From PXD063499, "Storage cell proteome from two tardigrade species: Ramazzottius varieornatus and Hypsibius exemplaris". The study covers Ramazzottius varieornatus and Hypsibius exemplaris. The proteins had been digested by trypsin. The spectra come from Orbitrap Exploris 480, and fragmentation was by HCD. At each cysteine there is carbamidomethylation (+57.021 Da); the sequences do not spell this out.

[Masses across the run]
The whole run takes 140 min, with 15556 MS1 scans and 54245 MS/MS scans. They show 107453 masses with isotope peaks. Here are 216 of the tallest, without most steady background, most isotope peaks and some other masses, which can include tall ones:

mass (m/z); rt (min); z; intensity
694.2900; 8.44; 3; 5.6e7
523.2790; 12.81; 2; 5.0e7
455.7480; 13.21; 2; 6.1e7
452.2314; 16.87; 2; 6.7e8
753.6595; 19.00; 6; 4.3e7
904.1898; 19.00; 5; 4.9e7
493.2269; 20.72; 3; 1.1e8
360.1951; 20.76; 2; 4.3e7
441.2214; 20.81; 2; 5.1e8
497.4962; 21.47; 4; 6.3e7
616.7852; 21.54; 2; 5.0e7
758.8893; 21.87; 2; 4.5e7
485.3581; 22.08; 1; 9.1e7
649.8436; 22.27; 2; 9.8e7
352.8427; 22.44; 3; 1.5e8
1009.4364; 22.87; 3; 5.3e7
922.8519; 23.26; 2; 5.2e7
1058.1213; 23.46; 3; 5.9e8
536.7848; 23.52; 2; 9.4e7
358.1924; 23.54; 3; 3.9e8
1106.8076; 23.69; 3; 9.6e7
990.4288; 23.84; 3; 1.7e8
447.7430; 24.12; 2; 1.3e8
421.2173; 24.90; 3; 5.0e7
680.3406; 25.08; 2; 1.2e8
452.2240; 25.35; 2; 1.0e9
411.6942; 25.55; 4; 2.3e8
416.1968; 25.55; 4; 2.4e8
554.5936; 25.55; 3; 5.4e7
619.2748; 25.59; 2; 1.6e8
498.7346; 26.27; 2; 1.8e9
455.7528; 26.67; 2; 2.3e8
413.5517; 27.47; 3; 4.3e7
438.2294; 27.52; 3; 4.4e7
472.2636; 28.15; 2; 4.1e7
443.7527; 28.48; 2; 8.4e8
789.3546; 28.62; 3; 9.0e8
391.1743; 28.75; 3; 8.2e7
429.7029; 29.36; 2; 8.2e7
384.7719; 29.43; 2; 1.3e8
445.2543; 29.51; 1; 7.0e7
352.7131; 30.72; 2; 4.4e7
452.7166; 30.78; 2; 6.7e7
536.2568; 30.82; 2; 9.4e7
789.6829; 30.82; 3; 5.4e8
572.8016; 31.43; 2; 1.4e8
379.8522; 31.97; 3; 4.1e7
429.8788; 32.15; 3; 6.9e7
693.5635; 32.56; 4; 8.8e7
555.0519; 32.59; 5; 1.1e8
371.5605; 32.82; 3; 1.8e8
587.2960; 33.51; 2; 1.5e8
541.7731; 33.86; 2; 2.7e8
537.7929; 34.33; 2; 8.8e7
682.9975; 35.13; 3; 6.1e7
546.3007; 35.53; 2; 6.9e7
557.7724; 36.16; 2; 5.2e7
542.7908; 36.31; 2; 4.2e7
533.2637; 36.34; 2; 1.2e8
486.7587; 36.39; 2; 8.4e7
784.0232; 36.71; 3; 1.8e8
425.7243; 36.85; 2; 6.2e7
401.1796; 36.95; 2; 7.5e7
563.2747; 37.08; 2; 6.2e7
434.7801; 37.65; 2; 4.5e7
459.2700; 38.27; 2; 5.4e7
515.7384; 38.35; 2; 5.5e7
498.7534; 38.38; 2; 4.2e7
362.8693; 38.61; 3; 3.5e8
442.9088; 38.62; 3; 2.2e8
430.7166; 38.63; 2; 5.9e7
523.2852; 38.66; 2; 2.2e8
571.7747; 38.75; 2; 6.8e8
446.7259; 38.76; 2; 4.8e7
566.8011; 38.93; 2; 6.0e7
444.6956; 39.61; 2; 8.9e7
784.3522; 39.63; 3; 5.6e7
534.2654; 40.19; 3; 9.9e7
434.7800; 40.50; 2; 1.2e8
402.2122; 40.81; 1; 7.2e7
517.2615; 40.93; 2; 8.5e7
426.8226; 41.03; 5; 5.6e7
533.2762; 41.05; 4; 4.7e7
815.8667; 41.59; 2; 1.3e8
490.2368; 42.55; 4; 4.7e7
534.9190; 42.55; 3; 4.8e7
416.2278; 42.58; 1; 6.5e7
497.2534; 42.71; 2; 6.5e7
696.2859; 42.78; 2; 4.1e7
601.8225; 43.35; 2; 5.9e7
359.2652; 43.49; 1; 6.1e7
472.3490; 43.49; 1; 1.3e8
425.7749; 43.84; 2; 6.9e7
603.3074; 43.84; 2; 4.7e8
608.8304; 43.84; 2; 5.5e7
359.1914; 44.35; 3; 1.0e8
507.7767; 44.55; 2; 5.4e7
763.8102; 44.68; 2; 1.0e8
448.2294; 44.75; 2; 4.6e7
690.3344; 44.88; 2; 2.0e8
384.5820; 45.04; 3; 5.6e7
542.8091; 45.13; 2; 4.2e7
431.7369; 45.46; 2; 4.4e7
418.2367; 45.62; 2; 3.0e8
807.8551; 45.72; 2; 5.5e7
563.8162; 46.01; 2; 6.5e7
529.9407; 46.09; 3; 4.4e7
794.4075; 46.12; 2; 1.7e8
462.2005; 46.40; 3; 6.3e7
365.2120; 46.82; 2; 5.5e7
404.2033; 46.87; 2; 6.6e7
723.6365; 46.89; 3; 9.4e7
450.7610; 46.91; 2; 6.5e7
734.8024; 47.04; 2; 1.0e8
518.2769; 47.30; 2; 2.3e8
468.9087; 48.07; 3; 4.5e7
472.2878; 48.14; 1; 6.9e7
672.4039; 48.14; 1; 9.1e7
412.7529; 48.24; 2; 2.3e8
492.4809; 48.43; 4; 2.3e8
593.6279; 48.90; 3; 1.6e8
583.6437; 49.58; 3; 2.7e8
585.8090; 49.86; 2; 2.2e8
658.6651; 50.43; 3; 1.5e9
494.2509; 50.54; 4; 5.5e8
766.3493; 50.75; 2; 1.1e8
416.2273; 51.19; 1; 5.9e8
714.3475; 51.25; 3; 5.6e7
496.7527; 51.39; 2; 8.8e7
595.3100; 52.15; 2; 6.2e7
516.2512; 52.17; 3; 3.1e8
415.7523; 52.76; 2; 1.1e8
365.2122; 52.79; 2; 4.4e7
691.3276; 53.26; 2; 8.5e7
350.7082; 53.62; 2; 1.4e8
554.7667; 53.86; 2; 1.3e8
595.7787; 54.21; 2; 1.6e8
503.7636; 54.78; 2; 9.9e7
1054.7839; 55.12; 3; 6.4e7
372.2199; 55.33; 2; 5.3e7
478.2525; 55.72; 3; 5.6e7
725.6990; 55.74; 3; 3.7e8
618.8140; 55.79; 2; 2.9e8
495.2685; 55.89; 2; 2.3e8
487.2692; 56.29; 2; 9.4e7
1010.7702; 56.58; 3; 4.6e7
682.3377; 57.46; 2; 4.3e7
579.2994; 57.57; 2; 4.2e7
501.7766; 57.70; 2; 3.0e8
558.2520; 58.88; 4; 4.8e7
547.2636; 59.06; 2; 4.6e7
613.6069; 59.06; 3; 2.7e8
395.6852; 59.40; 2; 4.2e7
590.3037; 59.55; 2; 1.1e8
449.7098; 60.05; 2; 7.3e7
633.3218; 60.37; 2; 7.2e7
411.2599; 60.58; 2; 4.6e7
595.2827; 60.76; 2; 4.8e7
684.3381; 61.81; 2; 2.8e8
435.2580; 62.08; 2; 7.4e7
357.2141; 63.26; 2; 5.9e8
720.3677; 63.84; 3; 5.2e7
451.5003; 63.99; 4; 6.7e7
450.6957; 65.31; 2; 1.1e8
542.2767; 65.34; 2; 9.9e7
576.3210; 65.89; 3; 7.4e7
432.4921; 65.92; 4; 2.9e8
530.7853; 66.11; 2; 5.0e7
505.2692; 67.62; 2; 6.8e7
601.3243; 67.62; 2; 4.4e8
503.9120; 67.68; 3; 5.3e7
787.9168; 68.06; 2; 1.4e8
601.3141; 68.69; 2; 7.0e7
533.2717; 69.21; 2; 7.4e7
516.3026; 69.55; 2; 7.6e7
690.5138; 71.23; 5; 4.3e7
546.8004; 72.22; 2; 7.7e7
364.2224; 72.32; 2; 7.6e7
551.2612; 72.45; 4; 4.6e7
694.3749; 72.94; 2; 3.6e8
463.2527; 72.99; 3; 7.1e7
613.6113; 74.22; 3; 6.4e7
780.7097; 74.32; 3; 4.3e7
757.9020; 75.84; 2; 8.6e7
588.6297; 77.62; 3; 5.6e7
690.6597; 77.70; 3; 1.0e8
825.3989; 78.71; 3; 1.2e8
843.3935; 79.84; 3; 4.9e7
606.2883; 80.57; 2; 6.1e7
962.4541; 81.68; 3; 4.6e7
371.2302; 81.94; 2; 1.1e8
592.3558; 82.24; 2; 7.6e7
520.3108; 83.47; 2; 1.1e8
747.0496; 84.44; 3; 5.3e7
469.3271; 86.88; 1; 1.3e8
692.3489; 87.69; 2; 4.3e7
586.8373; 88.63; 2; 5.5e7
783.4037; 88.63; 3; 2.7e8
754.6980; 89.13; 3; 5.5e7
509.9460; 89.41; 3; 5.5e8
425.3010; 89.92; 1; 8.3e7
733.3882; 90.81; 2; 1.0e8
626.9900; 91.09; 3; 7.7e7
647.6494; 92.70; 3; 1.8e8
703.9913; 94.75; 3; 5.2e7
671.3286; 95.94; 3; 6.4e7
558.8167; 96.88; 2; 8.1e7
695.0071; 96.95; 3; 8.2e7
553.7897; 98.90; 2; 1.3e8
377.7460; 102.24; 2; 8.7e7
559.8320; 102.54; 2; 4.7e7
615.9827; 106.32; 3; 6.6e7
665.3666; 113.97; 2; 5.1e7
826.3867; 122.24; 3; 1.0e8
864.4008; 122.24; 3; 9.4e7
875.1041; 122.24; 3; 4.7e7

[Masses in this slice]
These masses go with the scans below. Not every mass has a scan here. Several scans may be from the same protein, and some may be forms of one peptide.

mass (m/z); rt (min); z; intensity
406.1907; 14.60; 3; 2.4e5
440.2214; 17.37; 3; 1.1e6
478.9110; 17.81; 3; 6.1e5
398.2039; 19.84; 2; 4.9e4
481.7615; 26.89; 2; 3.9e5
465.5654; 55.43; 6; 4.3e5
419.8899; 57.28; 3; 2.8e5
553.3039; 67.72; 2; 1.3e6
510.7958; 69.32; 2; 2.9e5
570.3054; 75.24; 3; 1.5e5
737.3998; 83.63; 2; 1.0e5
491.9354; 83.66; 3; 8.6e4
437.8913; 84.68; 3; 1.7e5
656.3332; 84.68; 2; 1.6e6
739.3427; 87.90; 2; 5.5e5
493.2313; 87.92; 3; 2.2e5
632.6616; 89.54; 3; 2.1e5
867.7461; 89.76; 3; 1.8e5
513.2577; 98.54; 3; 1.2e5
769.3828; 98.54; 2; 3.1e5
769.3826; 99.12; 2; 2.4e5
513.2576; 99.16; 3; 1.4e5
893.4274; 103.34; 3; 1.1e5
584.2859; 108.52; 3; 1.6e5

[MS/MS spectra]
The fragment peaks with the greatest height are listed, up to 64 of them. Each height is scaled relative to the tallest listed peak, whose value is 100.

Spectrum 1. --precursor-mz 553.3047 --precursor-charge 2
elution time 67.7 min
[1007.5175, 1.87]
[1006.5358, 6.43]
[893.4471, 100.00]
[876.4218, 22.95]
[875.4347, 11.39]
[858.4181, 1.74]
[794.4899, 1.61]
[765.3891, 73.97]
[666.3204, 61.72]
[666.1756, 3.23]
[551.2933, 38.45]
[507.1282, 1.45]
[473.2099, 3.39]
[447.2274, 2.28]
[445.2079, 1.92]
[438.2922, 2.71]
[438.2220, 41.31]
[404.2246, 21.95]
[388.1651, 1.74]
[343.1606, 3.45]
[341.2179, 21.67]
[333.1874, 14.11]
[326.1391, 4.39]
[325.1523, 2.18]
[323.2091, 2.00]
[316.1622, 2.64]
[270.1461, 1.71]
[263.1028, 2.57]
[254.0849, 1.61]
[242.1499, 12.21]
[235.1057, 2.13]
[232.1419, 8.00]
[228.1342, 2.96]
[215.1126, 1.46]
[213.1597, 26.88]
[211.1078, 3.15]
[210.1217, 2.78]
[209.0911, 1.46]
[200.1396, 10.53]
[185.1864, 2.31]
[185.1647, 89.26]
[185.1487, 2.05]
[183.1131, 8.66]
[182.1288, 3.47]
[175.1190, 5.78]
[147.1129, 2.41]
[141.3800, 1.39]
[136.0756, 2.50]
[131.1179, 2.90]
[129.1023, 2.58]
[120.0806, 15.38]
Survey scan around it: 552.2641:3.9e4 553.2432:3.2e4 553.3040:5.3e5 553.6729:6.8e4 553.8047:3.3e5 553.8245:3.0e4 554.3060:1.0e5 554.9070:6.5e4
Fragment ions: [(893.4471, "y8"), (185.1647, "a2"), (765.3891, "y7"), (666.3204, "y6"), (438.2220, "y8-H2O²⁺"), (551.2933, "y5"), (213.1597, "b2"), (876.4218, "y8-NH3"), (404.2246, "y4"), (341.2179, "b3"), (120.0806, "immonium F"), (333.1874, "y3"), (242.1499, "IQ internal"), (875.4347, "y8-H2O"), (200.1396, "QV-CO internal"), (232.1419, "y2"), (1006.5358, "y9"), (175.1190, "y1"), (343.1606, "QVD internal"), (228.1342, "QV internal"), (316.1622, "y3-NH3"), (263.1028, "DF internal"), (447.2274, "y8²⁺"), (325.1523, "y6-NH3²⁺"), (235.1057, "DF-CO internal"), (323.2091, "b3-H2O"), (215.1126, "y2-NH3")]
Candidate: VIQVDFATGR (prob. 0.99)
From: Uncharacterized protein (RvY_12659-1, A0A1D1VMI7)

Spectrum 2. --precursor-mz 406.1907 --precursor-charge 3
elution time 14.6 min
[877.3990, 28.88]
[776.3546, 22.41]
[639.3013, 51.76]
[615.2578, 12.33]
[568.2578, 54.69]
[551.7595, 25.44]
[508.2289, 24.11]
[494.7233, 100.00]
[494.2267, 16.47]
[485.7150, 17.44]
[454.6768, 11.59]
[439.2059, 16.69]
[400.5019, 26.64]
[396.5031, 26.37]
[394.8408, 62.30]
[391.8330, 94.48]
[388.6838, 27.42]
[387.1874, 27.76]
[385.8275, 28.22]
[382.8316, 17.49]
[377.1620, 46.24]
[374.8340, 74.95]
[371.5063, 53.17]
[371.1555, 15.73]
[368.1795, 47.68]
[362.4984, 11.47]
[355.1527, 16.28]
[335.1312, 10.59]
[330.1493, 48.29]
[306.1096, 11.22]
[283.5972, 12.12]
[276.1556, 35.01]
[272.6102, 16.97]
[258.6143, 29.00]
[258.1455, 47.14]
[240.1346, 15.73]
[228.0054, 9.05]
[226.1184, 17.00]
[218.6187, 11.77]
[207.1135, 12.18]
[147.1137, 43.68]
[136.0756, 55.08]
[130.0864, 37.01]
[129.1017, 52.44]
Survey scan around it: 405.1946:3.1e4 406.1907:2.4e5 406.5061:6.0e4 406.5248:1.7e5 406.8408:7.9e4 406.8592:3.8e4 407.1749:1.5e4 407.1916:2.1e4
Fragment ions: [(494.7233, "y8-NH3²⁺"), (136.0756, "immonium Y"), (568.2578, "y4"), (129.1017, "y1-H2O"), (639.3013, "y5"), (368.1795, "y9³⁺"), (258.1455, "y2-H2O"), (147.1137, "y1"), (130.0864, "y1-NH3"), (276.1556, "y2"), (877.3990, "y7"), (387.1874, "y3-H2O"), (388.6838, "y6²⁺"), (551.7595, "y9²⁺"), (776.3546, "y6"), (226.1184, "PQ internal"), (439.2059, "y7²⁺"), (494.2267, "y8-H2O²⁺")]
Candidate: NPQTHAYEEK (prob. 0.98)
From: Calnexin (RvY_17829-1, A0A1D1W986)

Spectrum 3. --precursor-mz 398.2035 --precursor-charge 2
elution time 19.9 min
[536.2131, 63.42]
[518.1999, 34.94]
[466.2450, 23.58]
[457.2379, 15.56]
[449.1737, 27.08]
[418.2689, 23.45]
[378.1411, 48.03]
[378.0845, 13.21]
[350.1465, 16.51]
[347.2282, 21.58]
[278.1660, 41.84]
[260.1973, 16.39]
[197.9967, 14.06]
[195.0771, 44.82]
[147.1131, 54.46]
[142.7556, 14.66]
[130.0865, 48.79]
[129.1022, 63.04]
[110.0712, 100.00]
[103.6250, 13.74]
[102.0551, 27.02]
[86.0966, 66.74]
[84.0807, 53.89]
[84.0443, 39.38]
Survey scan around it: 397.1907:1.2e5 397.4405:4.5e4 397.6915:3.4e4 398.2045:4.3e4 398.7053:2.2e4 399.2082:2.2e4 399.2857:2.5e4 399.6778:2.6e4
Fragment ions: [(110.0712, "immonium H"), (86.0966, "immonium L/I"), (536.2131, "b5"), (129.1022, "y1-H2O"), (147.1131, "y1"), (84.0807, "immonium K-NH3"), (130.0865, "y1-NH3"), (378.1411, "b3"), (278.1660, "y5²⁺"), (84.0443, "a1"), (518.1999, "b5-H2O"), (449.1737, "b4"), (102.0551, "immonium E"), (418.2689, "y4"), (347.2282, "y3"), (350.1465, "a3"), (260.1973, "y2")]
Candidate: [-17.0265]-QEHASLK (prob. 0.90)
From: Large ribosomal subunit protein uL29 (RvY_17396-1, A0A1D1W1Z3)

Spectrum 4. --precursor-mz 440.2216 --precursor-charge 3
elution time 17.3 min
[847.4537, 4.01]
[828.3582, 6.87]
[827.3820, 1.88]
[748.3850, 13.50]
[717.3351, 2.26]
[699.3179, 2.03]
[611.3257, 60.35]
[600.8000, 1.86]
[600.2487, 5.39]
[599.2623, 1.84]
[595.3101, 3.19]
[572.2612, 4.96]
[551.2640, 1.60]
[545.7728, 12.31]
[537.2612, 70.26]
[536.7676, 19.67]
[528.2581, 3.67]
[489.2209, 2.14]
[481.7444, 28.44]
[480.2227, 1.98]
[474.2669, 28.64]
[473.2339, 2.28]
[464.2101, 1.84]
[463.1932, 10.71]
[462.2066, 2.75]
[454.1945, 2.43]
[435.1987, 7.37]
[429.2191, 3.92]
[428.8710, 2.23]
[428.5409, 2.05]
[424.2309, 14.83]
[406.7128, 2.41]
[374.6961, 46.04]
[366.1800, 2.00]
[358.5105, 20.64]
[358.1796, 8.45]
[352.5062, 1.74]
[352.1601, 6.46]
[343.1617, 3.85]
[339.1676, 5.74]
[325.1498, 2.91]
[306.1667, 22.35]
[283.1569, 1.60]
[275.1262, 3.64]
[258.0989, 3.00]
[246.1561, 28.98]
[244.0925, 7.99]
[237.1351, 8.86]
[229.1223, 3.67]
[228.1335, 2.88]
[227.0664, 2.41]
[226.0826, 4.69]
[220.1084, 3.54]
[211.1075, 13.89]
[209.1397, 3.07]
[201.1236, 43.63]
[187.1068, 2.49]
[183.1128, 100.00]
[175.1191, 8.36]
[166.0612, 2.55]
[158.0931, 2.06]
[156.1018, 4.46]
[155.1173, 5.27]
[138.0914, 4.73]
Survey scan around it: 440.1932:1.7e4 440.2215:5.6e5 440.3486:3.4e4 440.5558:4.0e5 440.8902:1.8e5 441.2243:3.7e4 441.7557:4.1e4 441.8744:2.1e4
Fragment ions: [(611.3257, "y5"), (374.6961, "y6²⁺"), (201.1236, "a2"), (246.1561, "y2"), (474.2669, "y4"), (481.7444, "y8²⁺"), (306.1667, "y5²⁺"), (536.7676, "y9-H2O²⁺"), (424.2309, "y7²⁺"), (211.1075, "b2-H2O"), (748.3850, "y6"), (545.7728, "y9²⁺"), (237.1351, "VH internal"), (175.1191, "y1"), (244.0925, "QD internal"), (828.3582, "b7-NH3"), (352.1601, "DVH internal"), (339.1676, "b3-H2O"), (847.4537, "y7"), (343.1617, "VQD internal"), (275.1262, "HH internal"), (595.3101, "y10²⁺"), (209.1397, "VH-CO internal"), (228.1335, "VQ internal"), (454.1945, "b4-H2O"), (473.2339, "y8-NH3²⁺"), (489.2209, "DVHH internal"), (158.0931, "y1-NH3"), (366.1800, "y6-NH3²⁺"), (480.2227, "QDVH internal"), (827.3820, "b7-H2O")]
Candidate: EVQDVHHVEAR (prob. 0.99)
From: Uncharacterized protein (RvY_12659-1, A0A1D1VMI7)

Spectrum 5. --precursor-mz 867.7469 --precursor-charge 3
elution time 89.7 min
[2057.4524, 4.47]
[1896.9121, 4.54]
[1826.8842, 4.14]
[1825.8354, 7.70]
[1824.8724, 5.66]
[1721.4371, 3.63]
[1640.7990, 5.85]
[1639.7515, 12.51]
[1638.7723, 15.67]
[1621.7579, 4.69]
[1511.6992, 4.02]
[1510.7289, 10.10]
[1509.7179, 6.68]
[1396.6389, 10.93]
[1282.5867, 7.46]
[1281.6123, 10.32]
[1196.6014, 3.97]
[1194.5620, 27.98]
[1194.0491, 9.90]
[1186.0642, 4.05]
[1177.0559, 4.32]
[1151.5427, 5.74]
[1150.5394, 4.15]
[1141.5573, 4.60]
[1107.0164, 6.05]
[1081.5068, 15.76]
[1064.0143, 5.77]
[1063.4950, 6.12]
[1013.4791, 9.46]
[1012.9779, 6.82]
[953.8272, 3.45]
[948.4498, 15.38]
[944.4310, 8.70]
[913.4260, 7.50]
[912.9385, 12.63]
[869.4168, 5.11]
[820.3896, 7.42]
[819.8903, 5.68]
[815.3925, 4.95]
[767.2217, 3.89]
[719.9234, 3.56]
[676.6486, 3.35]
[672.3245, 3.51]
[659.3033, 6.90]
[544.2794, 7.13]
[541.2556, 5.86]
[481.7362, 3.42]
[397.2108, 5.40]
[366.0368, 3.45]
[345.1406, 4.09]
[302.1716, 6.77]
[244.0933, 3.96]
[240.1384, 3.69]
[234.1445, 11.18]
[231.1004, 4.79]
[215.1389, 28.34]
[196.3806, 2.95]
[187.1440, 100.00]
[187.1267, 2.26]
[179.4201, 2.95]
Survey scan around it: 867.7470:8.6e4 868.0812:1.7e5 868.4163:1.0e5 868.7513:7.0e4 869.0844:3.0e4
Fragment ions: [(187.1440, "a2"), (215.1389, "b2"), (1194.5620, "y10"), (1081.5068, "y9"), (1638.7723, "y14"), (948.4498, "y17²⁺"), (912.9385, "y16²⁺"), (1639.7515, "b16-H2O"), (234.1445, "y2"), (1396.6389, "y12"), (1281.6123, "y11"), (1510.7289, "y13 M+1"), (1194.0491, "y22²⁺"), (1013.4791, "y18²⁺ M+1"), (944.4310, "y8"), (1825.8354, "b18-H2O"), (913.4260, "b18-H2O²⁺"), (820.3896, "b16-H2O²⁺"), (544.2794, "y4"), (659.3033, "y5"), (1012.9779, "y18²⁺"), (302.1716, "b3"), (1509.7179, "y13"), (1063.4950, "y19²⁺"), (1107.0164, "y20²⁺"), (541.2556, "y9²⁺"), (819.8903, "y14²⁺"), (1824.8724, "y16"), (397.2108, "y3"), (869.4168, "y15²⁺"), (815.3925, "y7"), (1621.7579, "y14-NH3"), (1150.5394, "y21²⁺")]
Candidate: TLSSSTEASVEIDSLHEGVDFYSK (prob. 0.99)
From: HSP70-13 (RvY_14004-1, A0A1D1VV02)

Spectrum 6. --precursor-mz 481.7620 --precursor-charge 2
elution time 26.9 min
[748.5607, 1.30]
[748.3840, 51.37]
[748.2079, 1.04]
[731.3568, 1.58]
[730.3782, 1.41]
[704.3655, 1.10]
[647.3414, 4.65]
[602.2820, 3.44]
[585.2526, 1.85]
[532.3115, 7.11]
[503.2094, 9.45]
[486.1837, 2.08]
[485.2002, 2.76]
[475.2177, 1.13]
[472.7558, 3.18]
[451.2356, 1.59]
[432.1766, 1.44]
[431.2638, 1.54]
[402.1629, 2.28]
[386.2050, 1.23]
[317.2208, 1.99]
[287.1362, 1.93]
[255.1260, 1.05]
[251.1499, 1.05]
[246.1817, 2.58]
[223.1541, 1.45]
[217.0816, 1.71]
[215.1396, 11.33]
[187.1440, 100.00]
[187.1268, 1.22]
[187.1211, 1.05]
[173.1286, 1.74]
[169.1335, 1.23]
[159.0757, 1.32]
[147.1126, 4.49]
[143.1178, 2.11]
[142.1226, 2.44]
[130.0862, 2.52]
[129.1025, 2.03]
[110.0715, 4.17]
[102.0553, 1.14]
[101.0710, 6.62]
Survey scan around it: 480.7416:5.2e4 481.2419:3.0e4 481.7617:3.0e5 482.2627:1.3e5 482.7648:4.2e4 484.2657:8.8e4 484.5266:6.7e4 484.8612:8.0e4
Fragment ions: [(187.1440, "a2"), (748.3840, "y7"), (215.1396, "b2"), (532.3115, "y5"), (647.3414, "y6"), (147.1126, "y1"), (472.7558, "precursor-H2O²⁺"), (246.1817, "y2"), (130.0862, "y1-NH3"), (402.1629, "DTNA internal"), (129.1025, "y1-H2O"), (317.2208, "y3"), (287.1362, "TNA internal"), (217.0816, "TD internal"), (731.3568, "y7-NH3"), (431.2638, "y4"), (432.1766, "TDTN internal"), (730.3782, "y7-H2O"), (386.2050, "TNAV internal")]
Candidate: TITDTNAVK (prob. 0.99)
From: Calnexin (RvY_17829-1, A0A1D1W986)

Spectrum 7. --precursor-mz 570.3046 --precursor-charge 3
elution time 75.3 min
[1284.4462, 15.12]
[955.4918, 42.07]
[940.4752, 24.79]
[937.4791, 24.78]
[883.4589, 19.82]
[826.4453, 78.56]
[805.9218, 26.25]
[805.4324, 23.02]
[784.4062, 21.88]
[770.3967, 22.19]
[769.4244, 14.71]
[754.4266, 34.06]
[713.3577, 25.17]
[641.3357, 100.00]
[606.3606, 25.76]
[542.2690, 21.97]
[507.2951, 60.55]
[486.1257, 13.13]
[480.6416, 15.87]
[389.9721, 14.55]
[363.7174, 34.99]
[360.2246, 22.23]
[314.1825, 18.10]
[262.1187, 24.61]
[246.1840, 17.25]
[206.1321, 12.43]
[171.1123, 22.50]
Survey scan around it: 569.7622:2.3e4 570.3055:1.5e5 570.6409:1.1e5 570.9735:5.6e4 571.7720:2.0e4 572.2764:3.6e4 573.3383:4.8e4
Fragment ions: [(641.3357, "b6"), (826.4453, "y7"), (507.2951, "y4"), (955.4918, "y8"), (754.4266, "b7"), (606.3606, "y5"), (940.4752, "b9"), (937.4791, "y8-H2O"), (262.1187, "FN internal"), (805.4324, "y14²⁺"), (171.1123, "b2"), (360.2246, "y3"), (883.4589, "b8"), (246.1840, "y2"), (769.4244, "y6")]
Candidate: VAARNELEGYVFNVK (prob. 0.99)
From: HSP70-13 (RvY_14004-1, A0A1D1VV02)

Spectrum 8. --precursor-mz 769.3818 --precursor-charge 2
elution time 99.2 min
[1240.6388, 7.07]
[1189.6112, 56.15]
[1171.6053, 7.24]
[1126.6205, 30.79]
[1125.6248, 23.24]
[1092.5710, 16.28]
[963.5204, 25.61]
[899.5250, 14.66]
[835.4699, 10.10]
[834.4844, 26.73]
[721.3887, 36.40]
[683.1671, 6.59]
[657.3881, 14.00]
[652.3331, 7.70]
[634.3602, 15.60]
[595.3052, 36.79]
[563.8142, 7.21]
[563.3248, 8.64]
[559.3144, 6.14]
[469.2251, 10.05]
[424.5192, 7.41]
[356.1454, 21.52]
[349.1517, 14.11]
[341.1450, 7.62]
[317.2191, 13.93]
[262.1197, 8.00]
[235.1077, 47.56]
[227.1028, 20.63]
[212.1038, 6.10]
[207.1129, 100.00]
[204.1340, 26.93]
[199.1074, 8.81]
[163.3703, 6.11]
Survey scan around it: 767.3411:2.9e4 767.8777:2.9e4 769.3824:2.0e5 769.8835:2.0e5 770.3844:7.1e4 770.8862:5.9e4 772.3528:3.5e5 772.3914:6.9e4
Fragment ions: [(207.1129, "a2"), (1189.6112, "y11"), (235.1077, "b2"), (595.3052, "y11²⁺"), (721.3887, "y7"), (1126.6205, "y11-CH4SO M+1"), (204.1340, "y2"), (834.4844, "y8"), (963.5204, "y9"), (1125.6248, "y11-CH4SO"), (356.1454, "PEE internal"), (227.1028, "PE internal"), (1092.5710, "y10"), (634.3602, "y6"), (899.5250, "y9-CH4SO"), (349.1517, "b3"), (317.2191, "y3"), (199.1074, "PE-CO internal"), (563.3248, "y5"), (262.1197, "FN internal"), (652.3331, "y12²⁺"), (341.1450, "NPE internal"), (1171.6053, "y11-H2O"), (212.1038, "NP internal")]
Candidate: SFNPEEISAM[+15.9949]VLGK (prob. 0.99)
From: HSP70-13 (RvY_14004-1, A0A1D1VV02)

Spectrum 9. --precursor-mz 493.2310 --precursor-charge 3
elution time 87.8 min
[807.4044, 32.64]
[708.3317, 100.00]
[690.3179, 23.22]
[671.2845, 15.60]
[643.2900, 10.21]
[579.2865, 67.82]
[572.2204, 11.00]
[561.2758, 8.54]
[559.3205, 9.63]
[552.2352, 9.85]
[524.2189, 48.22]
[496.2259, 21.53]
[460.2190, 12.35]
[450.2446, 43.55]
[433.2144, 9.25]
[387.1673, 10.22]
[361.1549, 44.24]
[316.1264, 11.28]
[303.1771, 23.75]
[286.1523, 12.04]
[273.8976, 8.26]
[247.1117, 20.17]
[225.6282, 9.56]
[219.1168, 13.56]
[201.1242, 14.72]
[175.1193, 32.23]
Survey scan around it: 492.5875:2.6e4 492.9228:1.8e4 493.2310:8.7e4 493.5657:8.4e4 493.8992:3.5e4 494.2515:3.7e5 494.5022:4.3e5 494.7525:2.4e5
Fragment ions: [(708.3317, "y5"), (579.2865, "y4"), (524.2189, "b4"), (361.1549, "b3"), (450.2446, "y3"), (807.4044, "y6"), (175.1193, "y1"), (303.1771, "y2"), (690.3179, "y5-H2O"), (496.2259, "a4"), (247.1117, "b2"), (671.2845, "b5"), (219.1168, "a2"), (460.2190, "b4-CH4SO"), (286.1523, "y2-NH3"), (643.2900, "a5"), (225.6282, "y3²⁺"), (433.2144, "y3-NH3"), (561.2758, "y4-H2O")]
Candidate: M[+15.9949]VNYFVEEFQR (prob. 0.99)
From: HSP70-13 (RvY_14004-1, A0A1D1VV02)

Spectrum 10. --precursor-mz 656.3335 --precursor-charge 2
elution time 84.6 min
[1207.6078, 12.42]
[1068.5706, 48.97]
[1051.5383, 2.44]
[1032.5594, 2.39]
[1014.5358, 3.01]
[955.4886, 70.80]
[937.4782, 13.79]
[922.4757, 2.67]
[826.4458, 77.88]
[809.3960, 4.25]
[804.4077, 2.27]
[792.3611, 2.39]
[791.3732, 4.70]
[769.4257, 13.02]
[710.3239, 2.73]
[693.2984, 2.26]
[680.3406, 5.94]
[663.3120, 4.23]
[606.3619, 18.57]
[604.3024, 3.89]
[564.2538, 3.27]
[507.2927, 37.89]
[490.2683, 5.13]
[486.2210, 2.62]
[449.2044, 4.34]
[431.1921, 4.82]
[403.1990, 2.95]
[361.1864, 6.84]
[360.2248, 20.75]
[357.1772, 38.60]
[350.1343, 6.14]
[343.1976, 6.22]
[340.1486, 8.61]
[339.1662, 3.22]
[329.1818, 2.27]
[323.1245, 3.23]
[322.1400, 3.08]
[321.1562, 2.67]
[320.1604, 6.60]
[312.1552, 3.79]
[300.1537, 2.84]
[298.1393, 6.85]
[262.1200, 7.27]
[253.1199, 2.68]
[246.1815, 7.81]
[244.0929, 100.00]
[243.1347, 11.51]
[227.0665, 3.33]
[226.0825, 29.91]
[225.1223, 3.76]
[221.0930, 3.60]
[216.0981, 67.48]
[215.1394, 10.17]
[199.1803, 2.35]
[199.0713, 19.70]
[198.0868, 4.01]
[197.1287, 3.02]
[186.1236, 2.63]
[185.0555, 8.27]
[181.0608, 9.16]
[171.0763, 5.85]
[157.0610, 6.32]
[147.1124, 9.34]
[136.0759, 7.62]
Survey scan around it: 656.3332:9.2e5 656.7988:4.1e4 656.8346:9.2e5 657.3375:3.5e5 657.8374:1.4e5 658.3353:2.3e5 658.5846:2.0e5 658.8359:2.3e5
Against scan 7, the neutral mass is about 397.24 Da lighter. The peaks in common include that scan's y2, y3, y4, y5, y6, y7 and y8. Moved by the same mass: scan 7's b6 to 244.0929 (b2 here), b7 to 357.1772 (b3 here), b8 to 486.2210 (b4 here).
Fragment ions: [(244.0929, "b2"), (826.4458, "y7"), (955.4886, "y8"), (216.0981, "a2"), (1068.5706, "y9"), (357.1772, "b3"), (507.2927, "y4"), (226.0825, "b2-H2O"), (360.2248, "y3"), (606.3619, "y5"), (937.4782, "y8-H2O"), (769.4257, "y6"), (243.1347, "EL internal"), (215.1394, "EL-CO internal"), (147.1124, "y1"), (340.1486, "b3-NH3"), (246.1815, "y2"), (136.0759, "immonium Y"), (262.1200, "FN internal"), (361.1864, "VFN internal"), (320.1604, "GYV internal"), (343.1976, "y3-NH3"), (350.1343, "EGY internal"), (490.2683, "y4-NH3"), (449.2044, "EGYV internal"), (225.1223, "EL-H2O internal"), (221.0930, "GY internal"), (227.0665, "b2-NH3"), (339.1662, "b3-H2O"), (300.1537, "LEG internal"), (486.2210, "b4"), (1051.5383, "y9-NH3"), (329.1818, "a3")]
Candidate: NELEGYVFNVK (prob. 0.99)
From: HSP70-13 (RvY_14004-1, A0A1D1VV02)

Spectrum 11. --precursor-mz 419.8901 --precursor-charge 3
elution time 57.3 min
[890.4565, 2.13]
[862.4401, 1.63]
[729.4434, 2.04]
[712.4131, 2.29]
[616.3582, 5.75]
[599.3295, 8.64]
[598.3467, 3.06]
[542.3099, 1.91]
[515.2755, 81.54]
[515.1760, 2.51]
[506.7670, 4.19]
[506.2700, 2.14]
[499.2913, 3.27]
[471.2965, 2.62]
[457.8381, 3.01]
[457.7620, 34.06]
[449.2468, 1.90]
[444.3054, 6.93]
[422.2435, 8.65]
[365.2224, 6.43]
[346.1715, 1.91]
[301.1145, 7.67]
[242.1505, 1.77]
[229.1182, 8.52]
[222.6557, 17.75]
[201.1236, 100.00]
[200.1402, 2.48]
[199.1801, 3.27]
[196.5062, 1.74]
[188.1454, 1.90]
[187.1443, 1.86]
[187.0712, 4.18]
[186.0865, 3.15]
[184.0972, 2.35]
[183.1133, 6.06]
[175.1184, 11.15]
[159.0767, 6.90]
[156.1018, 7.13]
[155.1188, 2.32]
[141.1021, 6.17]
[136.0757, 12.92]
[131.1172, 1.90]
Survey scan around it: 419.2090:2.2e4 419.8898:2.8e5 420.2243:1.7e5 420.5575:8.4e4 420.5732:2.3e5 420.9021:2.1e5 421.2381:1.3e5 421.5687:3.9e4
Fragment ions: [(201.1236, "a2"), (515.2755, "y9²⁺"), (457.7620, "y8²⁺"), (222.6557, "y3²⁺"), (175.1184, "y1"), (422.2435, "y7²⁺"), (599.3295, "y5-NH3"), (229.1182, "b2"), (301.1145, "DAN internal"), (444.3054, "y3"), (159.0767, "DA-CO internal"), (365.2224, "y6²⁺"), (616.3582, "y5"), (506.7670, "y9-NH3²⁺"), (187.0712, "DA internal"), (186.0865, "AN internal"), (598.3467, "y5-H2O"), (712.4131, "y6-NH3"), (506.2700, "y9-H2O²⁺"), (729.4434, "y6"), (542.3099, "y4-NH3"), (449.2468, "y8-NH3²⁺")]
Candidate: DIDANIGDIRR (prob. 0.99)
From: Calnexin (RvY_17829-1, A0A1D1W986)

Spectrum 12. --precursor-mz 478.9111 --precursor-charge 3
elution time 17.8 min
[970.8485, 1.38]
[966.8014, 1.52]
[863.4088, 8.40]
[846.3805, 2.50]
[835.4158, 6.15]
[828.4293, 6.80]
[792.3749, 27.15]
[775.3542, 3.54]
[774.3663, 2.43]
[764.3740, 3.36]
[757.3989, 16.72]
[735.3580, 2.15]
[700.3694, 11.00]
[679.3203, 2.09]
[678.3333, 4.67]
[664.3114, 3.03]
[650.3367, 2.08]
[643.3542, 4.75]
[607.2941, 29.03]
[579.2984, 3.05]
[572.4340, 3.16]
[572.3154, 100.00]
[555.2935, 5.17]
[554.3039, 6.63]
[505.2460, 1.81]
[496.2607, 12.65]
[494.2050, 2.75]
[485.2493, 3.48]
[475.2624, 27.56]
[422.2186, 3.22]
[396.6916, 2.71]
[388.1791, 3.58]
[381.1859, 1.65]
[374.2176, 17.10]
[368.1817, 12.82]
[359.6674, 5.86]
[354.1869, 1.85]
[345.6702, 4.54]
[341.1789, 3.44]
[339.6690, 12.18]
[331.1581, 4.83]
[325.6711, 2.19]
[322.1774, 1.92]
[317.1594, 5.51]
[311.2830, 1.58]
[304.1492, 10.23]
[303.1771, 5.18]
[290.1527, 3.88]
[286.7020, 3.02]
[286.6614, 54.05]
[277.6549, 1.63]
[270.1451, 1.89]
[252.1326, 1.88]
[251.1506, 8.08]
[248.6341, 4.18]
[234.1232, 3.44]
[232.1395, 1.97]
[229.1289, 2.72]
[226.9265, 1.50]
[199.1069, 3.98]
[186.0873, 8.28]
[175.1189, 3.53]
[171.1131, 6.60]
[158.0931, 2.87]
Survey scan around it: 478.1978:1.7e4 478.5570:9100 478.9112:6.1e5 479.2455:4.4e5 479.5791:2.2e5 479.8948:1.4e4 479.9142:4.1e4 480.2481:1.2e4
Fragment ions: [(572.3154, "y6"), (286.6614, "y6²⁺"), (607.2941, "b7"), (475.2624, "y5"), (792.3749, "b10"), (374.2176, "y4"), (757.3989, "y9"), (368.1817, "b9²⁺"), (339.6690, "b8²⁺"), (700.3694, "y8"), (304.1492, "b7²⁺"), (863.4088, "b11"), (186.0873, "GQ internal"), (251.1506, "b2"), (828.4293, "y10"), (554.3039, "y6-H2O"), (171.1131, "PT-CO internal"), (835.4158, "a11"), (359.6674, "b9-NH3²⁺"), (303.1771, "y3"), (555.2935, "y6-NH3"), (331.1581, "b8-NH3²⁺"), (643.3542, "y7"), (678.3333, "b8"), (199.1069, "PT internal"), (388.1791, "b10-NH3²⁺"), (775.3542, "b10-NH3"), (175.1189, "y1"), (422.2186, "b5"), (579.2984, "a7"), (158.0931, "y1-NH3"), (229.1289, "y5-H2O²⁺"), (396.6916, "b10²⁺"), (846.3805, "b11-NH3"), (774.3663, "b10-H2O"), (735.3580, "b9"), (650.3367, "a8"), (232.1395, "y2"), (322.1774, "y7²⁺"), (270.1451, "APT internal"), (252.1326, "APT-H2O internal"), (277.6549, "y6-H2O²⁺")]
Candidate: LHGGGGQAGGAPTAAGR (prob. 0.99)
From: HSP70-13 (RvY_14004-1, A0A1D1VV02)

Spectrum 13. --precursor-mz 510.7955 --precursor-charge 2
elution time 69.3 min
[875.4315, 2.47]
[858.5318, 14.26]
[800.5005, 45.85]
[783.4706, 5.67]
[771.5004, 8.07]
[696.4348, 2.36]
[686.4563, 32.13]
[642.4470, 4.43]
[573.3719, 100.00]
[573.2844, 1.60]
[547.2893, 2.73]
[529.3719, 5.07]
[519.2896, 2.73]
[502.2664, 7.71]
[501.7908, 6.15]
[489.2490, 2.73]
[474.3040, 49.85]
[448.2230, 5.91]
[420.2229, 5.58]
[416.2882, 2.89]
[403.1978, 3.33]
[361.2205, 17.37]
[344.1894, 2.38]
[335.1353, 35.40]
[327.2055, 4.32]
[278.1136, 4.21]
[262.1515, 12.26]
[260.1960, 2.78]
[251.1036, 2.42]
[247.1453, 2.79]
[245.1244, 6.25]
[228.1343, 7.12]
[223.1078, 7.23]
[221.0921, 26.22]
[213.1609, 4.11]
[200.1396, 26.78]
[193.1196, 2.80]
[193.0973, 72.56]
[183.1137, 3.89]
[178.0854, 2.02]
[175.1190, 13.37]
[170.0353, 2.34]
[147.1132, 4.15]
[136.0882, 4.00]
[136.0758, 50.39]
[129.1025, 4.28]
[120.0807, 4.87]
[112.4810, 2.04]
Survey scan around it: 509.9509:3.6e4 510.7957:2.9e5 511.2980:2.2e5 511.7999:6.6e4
Fragment ions: [(573.3719, "y5"), (193.0973, "a2"), (136.0758, "immonium Y"), (474.3040, "y4"), (800.5005, "y7"), (335.1353, "b3"), (686.4563, "y6"), (200.1396, "NI-CO internal"), (221.0921, "b2"), (361.2205, "y3"), (175.1190, "y1"), (262.1515, "y2"), (228.1343, "NI internal"), (245.1244, "y2-NH3"), (501.7908, "precursor-H2O²⁺"), (448.2230, "b4"), (783.4706, "y7-NH3"), (420.2229, "a4"), (327.2055, "NIV internal"), (278.1136, "YN internal"), (213.1609, "IV internal"), (547.2893, "b5"), (519.2896, "a5"), (344.1894, "y3-NH3")]
Candidate: GYNIVLVSR (prob. 0.99)
From: Uncharacterized protein (RvY_12659-1, A0A1D1VMI7)

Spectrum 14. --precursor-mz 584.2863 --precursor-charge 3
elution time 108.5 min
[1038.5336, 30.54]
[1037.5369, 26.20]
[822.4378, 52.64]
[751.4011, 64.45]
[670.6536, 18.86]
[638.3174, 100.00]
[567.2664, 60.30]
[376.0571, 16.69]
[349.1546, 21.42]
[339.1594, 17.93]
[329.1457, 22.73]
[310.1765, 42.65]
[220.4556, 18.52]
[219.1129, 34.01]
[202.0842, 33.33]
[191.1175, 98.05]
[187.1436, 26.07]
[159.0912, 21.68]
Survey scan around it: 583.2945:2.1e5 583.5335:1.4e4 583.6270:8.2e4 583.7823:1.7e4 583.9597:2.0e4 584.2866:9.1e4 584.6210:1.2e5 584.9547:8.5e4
Fragment ions: [(638.3174, "y5"), (191.1175, "a2"), (751.4011, "y6"), (567.2664, "b5"), (822.4378, "y7"), (310.1765, "y2"), (219.1129, "b2"), (202.0842, "SN internal"), (1038.5336, "y9 M+1"), (1037.5369, "y9"), (329.1457, "AQE internal"), (349.1546, "FSN internal")]
Candidate: AFSNFFSQALAQEYK (prob. 0.99)
From: Uncharacterized protein (RvY_12659-1, A0A1D1VMI7)

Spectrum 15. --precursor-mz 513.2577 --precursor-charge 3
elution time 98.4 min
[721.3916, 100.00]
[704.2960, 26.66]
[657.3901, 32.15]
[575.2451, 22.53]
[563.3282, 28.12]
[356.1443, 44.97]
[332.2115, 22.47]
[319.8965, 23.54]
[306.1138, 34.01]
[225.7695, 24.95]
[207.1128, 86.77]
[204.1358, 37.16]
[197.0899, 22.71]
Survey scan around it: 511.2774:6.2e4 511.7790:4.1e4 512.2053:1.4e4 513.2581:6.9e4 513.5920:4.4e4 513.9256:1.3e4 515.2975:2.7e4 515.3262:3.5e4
The same neutral mass as scan 8, at another charge. The peaks in common include that scan's y2, y5 and y7.
Fragment ions: [(721.3916, "y7"), (207.1128, "a2"), (204.1358, "y2"), (306.1138, "SAM[+15.9949] internal"), (563.3282, "y5"), (704.2960, "b6"), (575.2451, "b5")]
Candidate: SFNPEEISAM[+15.9949]VLGK (prob. 0.90)
From: HSP70-13 (RvY_14004-1, A0A1D1VV02)

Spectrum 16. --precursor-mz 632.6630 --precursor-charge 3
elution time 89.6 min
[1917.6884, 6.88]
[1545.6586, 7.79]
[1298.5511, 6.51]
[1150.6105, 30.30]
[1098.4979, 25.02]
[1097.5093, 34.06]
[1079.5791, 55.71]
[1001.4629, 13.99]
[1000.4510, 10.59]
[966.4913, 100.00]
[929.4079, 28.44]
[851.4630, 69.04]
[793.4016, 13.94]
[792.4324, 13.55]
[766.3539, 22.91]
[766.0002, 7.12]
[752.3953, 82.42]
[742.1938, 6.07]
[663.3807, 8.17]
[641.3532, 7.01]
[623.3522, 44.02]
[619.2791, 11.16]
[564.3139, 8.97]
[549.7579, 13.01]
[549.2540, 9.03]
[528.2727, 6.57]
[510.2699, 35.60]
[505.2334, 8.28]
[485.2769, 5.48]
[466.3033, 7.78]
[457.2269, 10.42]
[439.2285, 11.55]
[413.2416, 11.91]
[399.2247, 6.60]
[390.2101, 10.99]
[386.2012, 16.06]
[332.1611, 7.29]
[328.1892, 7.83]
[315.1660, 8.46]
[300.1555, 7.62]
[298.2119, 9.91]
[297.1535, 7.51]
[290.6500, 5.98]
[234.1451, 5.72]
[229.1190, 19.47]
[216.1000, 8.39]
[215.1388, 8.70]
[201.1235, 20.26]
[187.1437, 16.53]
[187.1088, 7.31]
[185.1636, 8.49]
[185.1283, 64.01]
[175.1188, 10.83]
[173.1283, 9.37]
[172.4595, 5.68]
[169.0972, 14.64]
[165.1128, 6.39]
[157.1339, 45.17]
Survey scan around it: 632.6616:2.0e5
Fragment ions: [(1097.5093, "y9"), (929.4079, "y7"), (766.3539, "y6"), (201.1235, "b2"), (386.2012, "b4"), (1001.4629, "y8 M+1"), (549.7579, "y9²⁺ M+1"), (619.2791, "y5"), (390.2101, "y3"), (175.1188, "y1"), (1000.4510, "y8"), (173.1283, "a2"), (549.2540, "y9²⁺"), (315.1660, "b3"), (505.2334, "y4"), (297.1535, "b3-H2O"), (485.2769, "b5")]
Candidate: VTNAVITVPAYFNDSQR picked at isotope +1 (prob. 0.99)
From: HSP70-13 (RvY_14004-1, A0A1D1VV02)

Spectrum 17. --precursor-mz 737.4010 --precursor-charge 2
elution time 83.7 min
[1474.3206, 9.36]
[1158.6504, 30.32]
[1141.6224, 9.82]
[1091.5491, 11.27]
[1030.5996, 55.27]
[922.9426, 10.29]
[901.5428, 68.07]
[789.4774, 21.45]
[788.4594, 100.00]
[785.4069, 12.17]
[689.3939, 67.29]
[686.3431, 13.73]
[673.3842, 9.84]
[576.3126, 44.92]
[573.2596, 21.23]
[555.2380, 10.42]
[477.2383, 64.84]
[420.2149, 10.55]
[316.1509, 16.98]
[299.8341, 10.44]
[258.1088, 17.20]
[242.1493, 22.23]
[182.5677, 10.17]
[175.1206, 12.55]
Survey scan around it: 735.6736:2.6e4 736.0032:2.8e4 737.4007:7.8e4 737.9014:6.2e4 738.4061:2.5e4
Fragment ions: [(788.4594, "y8"), (901.5428, "y9"), (689.3939, "y7"), (477.2383, "y5"), (1030.5996, "y10"), (576.3126, "y6"), (1158.6504, "y11"), (242.1493, "IQ internal"), (573.2596, "b5"), (258.1088, "QE internal"), (316.1509, "b3"), (686.3431, "b6"), (175.1206, "y1"), (785.4069, "b7"), (420.2149, "y4"), (555.2380, "b5-H2O"), (1141.6224, "y11-NH3")]
Candidate: SDIQEIVLVGGSTR (prob. 0.99)
From: HSP70-13 (RvY_14004-1, A0A1D1VV02)

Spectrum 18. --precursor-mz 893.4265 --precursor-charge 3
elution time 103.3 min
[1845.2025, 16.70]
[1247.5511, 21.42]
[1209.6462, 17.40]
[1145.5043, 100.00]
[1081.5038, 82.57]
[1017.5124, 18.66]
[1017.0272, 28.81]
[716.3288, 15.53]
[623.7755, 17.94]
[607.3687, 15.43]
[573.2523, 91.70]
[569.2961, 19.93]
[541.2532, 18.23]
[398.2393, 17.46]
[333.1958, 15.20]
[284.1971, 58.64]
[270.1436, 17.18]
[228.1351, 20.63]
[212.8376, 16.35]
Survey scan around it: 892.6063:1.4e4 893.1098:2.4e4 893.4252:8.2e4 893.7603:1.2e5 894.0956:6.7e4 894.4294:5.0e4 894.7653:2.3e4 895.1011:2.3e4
Fragment ions: [(1145.5043, "y10"), (573.2523, "y10²⁺"), (1081.5038, "y10-CH4SO"), (284.1971, "b3"), (228.1351, "IN internal"), (569.2961, "y5"), (541.2532, "y10-CH4SO²⁺"), (623.7755, "y11²⁺"), (716.3288, "y6")]
Candidate: GIIINISSIAGDDYTPNM[+15.9949]AM[+15.9949]YSATK (prob. 0.60)
From: Uncharacterized protein (RvY_12659-1, A0A1D1VMI7), if the peptide is right

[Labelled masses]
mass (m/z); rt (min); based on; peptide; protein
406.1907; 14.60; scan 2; NPQTHAYEEK; Calnexin (A0A1D1W986)
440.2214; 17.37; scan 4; EVQDVHHVEAR; Uncharacterized protein (A0A1D1VMI7)
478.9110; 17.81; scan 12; LHGGGGQAGGAPTAAGR; HSP70-13 (A0A1D1VV02)
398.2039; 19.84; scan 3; [-17.0265]-QEHASLK; Large ribosomal subunit protein uL29 (A0A1D1W1Z3)
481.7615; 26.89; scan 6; TITDTNAVK; Calnexin (A0A1D1W986)
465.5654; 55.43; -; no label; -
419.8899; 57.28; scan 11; DIDANIGDIRR; Calnexin (A0A1D1W986)
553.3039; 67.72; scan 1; VIQVDFATGR; Uncharacterized protein (A0A1D1VMI7)
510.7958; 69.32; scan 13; GYNIVLVSR; Uncharacterized protein (A0A1D1VMI7)
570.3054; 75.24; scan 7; VAARNELEGYVFNVK; HSP70-13 (A0A1D1VV02)
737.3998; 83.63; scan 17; SDIQEIVLVGGSTR; HSP70-13 (A0A1D1VV02)
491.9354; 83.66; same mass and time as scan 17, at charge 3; SDIQEIVLVGGSTR; HSP70-13 (A0A1D1VV02)
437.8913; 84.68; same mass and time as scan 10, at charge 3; NELEGYVFNVK; HSP70-13 (A0A1D1VV02)
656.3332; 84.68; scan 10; NELEGYVFNVK; HSP70-13 (A0A1D1VV02)
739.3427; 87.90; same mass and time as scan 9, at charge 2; M[+15.9949]VNYFVEEFQR; HSP70-13 (A0A1D1VV02)
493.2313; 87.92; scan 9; M[+15.9949]VNYFVEEFQR; HSP70-13 (A0A1D1VV02)
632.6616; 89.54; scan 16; VTNAVITVPAYFNDSQR picked at isotope +1; HSP70-13 (A0A1D1VV02)
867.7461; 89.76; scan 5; TLSSSTEASVEIDSLHEGVDFYSK; HSP70-13 (A0A1D1VV02)
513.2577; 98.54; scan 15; SFNPEEISAM[+15.9949]VLGK; HSP70-13 (A0A1D1VV02)
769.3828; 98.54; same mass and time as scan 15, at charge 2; SFNPEEISAM[+15.9949]VLGK; HSP70-13 (A0A1D1VV02)
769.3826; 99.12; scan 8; SFNPEEISAM[+15.9949]VLGK; HSP70-13 (A0A1D1VV02)
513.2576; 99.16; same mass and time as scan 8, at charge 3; SFNPEEISAM[+15.9949]VLGK; HSP70-13 (A0A1D1VV02)
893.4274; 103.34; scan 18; GIIINISSIAGDDYTPNM[+15.9949]AM[+15.9949]YSATK (uncertain); Uncharacterized protein (A0A1D1VMI7), if the peptide is right
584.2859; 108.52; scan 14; AFSNFFSQALAQEYK; Uncharacterized protein (A0A1D1VMI7)

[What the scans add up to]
- Scans 1, 4, 13 and 14: 4 peptides of Uncharacterized protein (RvY_12659-1, A0A1D1VMI7). These scans cover residues 122-130, 141-161 and 258-272 of its 344 residues. Scan 18 may belong here too.
- Scans 2, 6 and 11: 3 peptides of Calnexin (RvY_17829-1, A0A1D1W986). These scans cover residues 188-197, 273-281 and 516-526 of its 594 residues.
- Scans 5, 7, 8, 9, 10, 12, 15, 16 and 17: 8 peptides of HSP70-13 (RvY_14004-1, A0A1D1VV02). These scans cover residues 113-126, 139-155, 238-248, 274-297, 330-343, 537-551 and 609-625 of its 641 residues.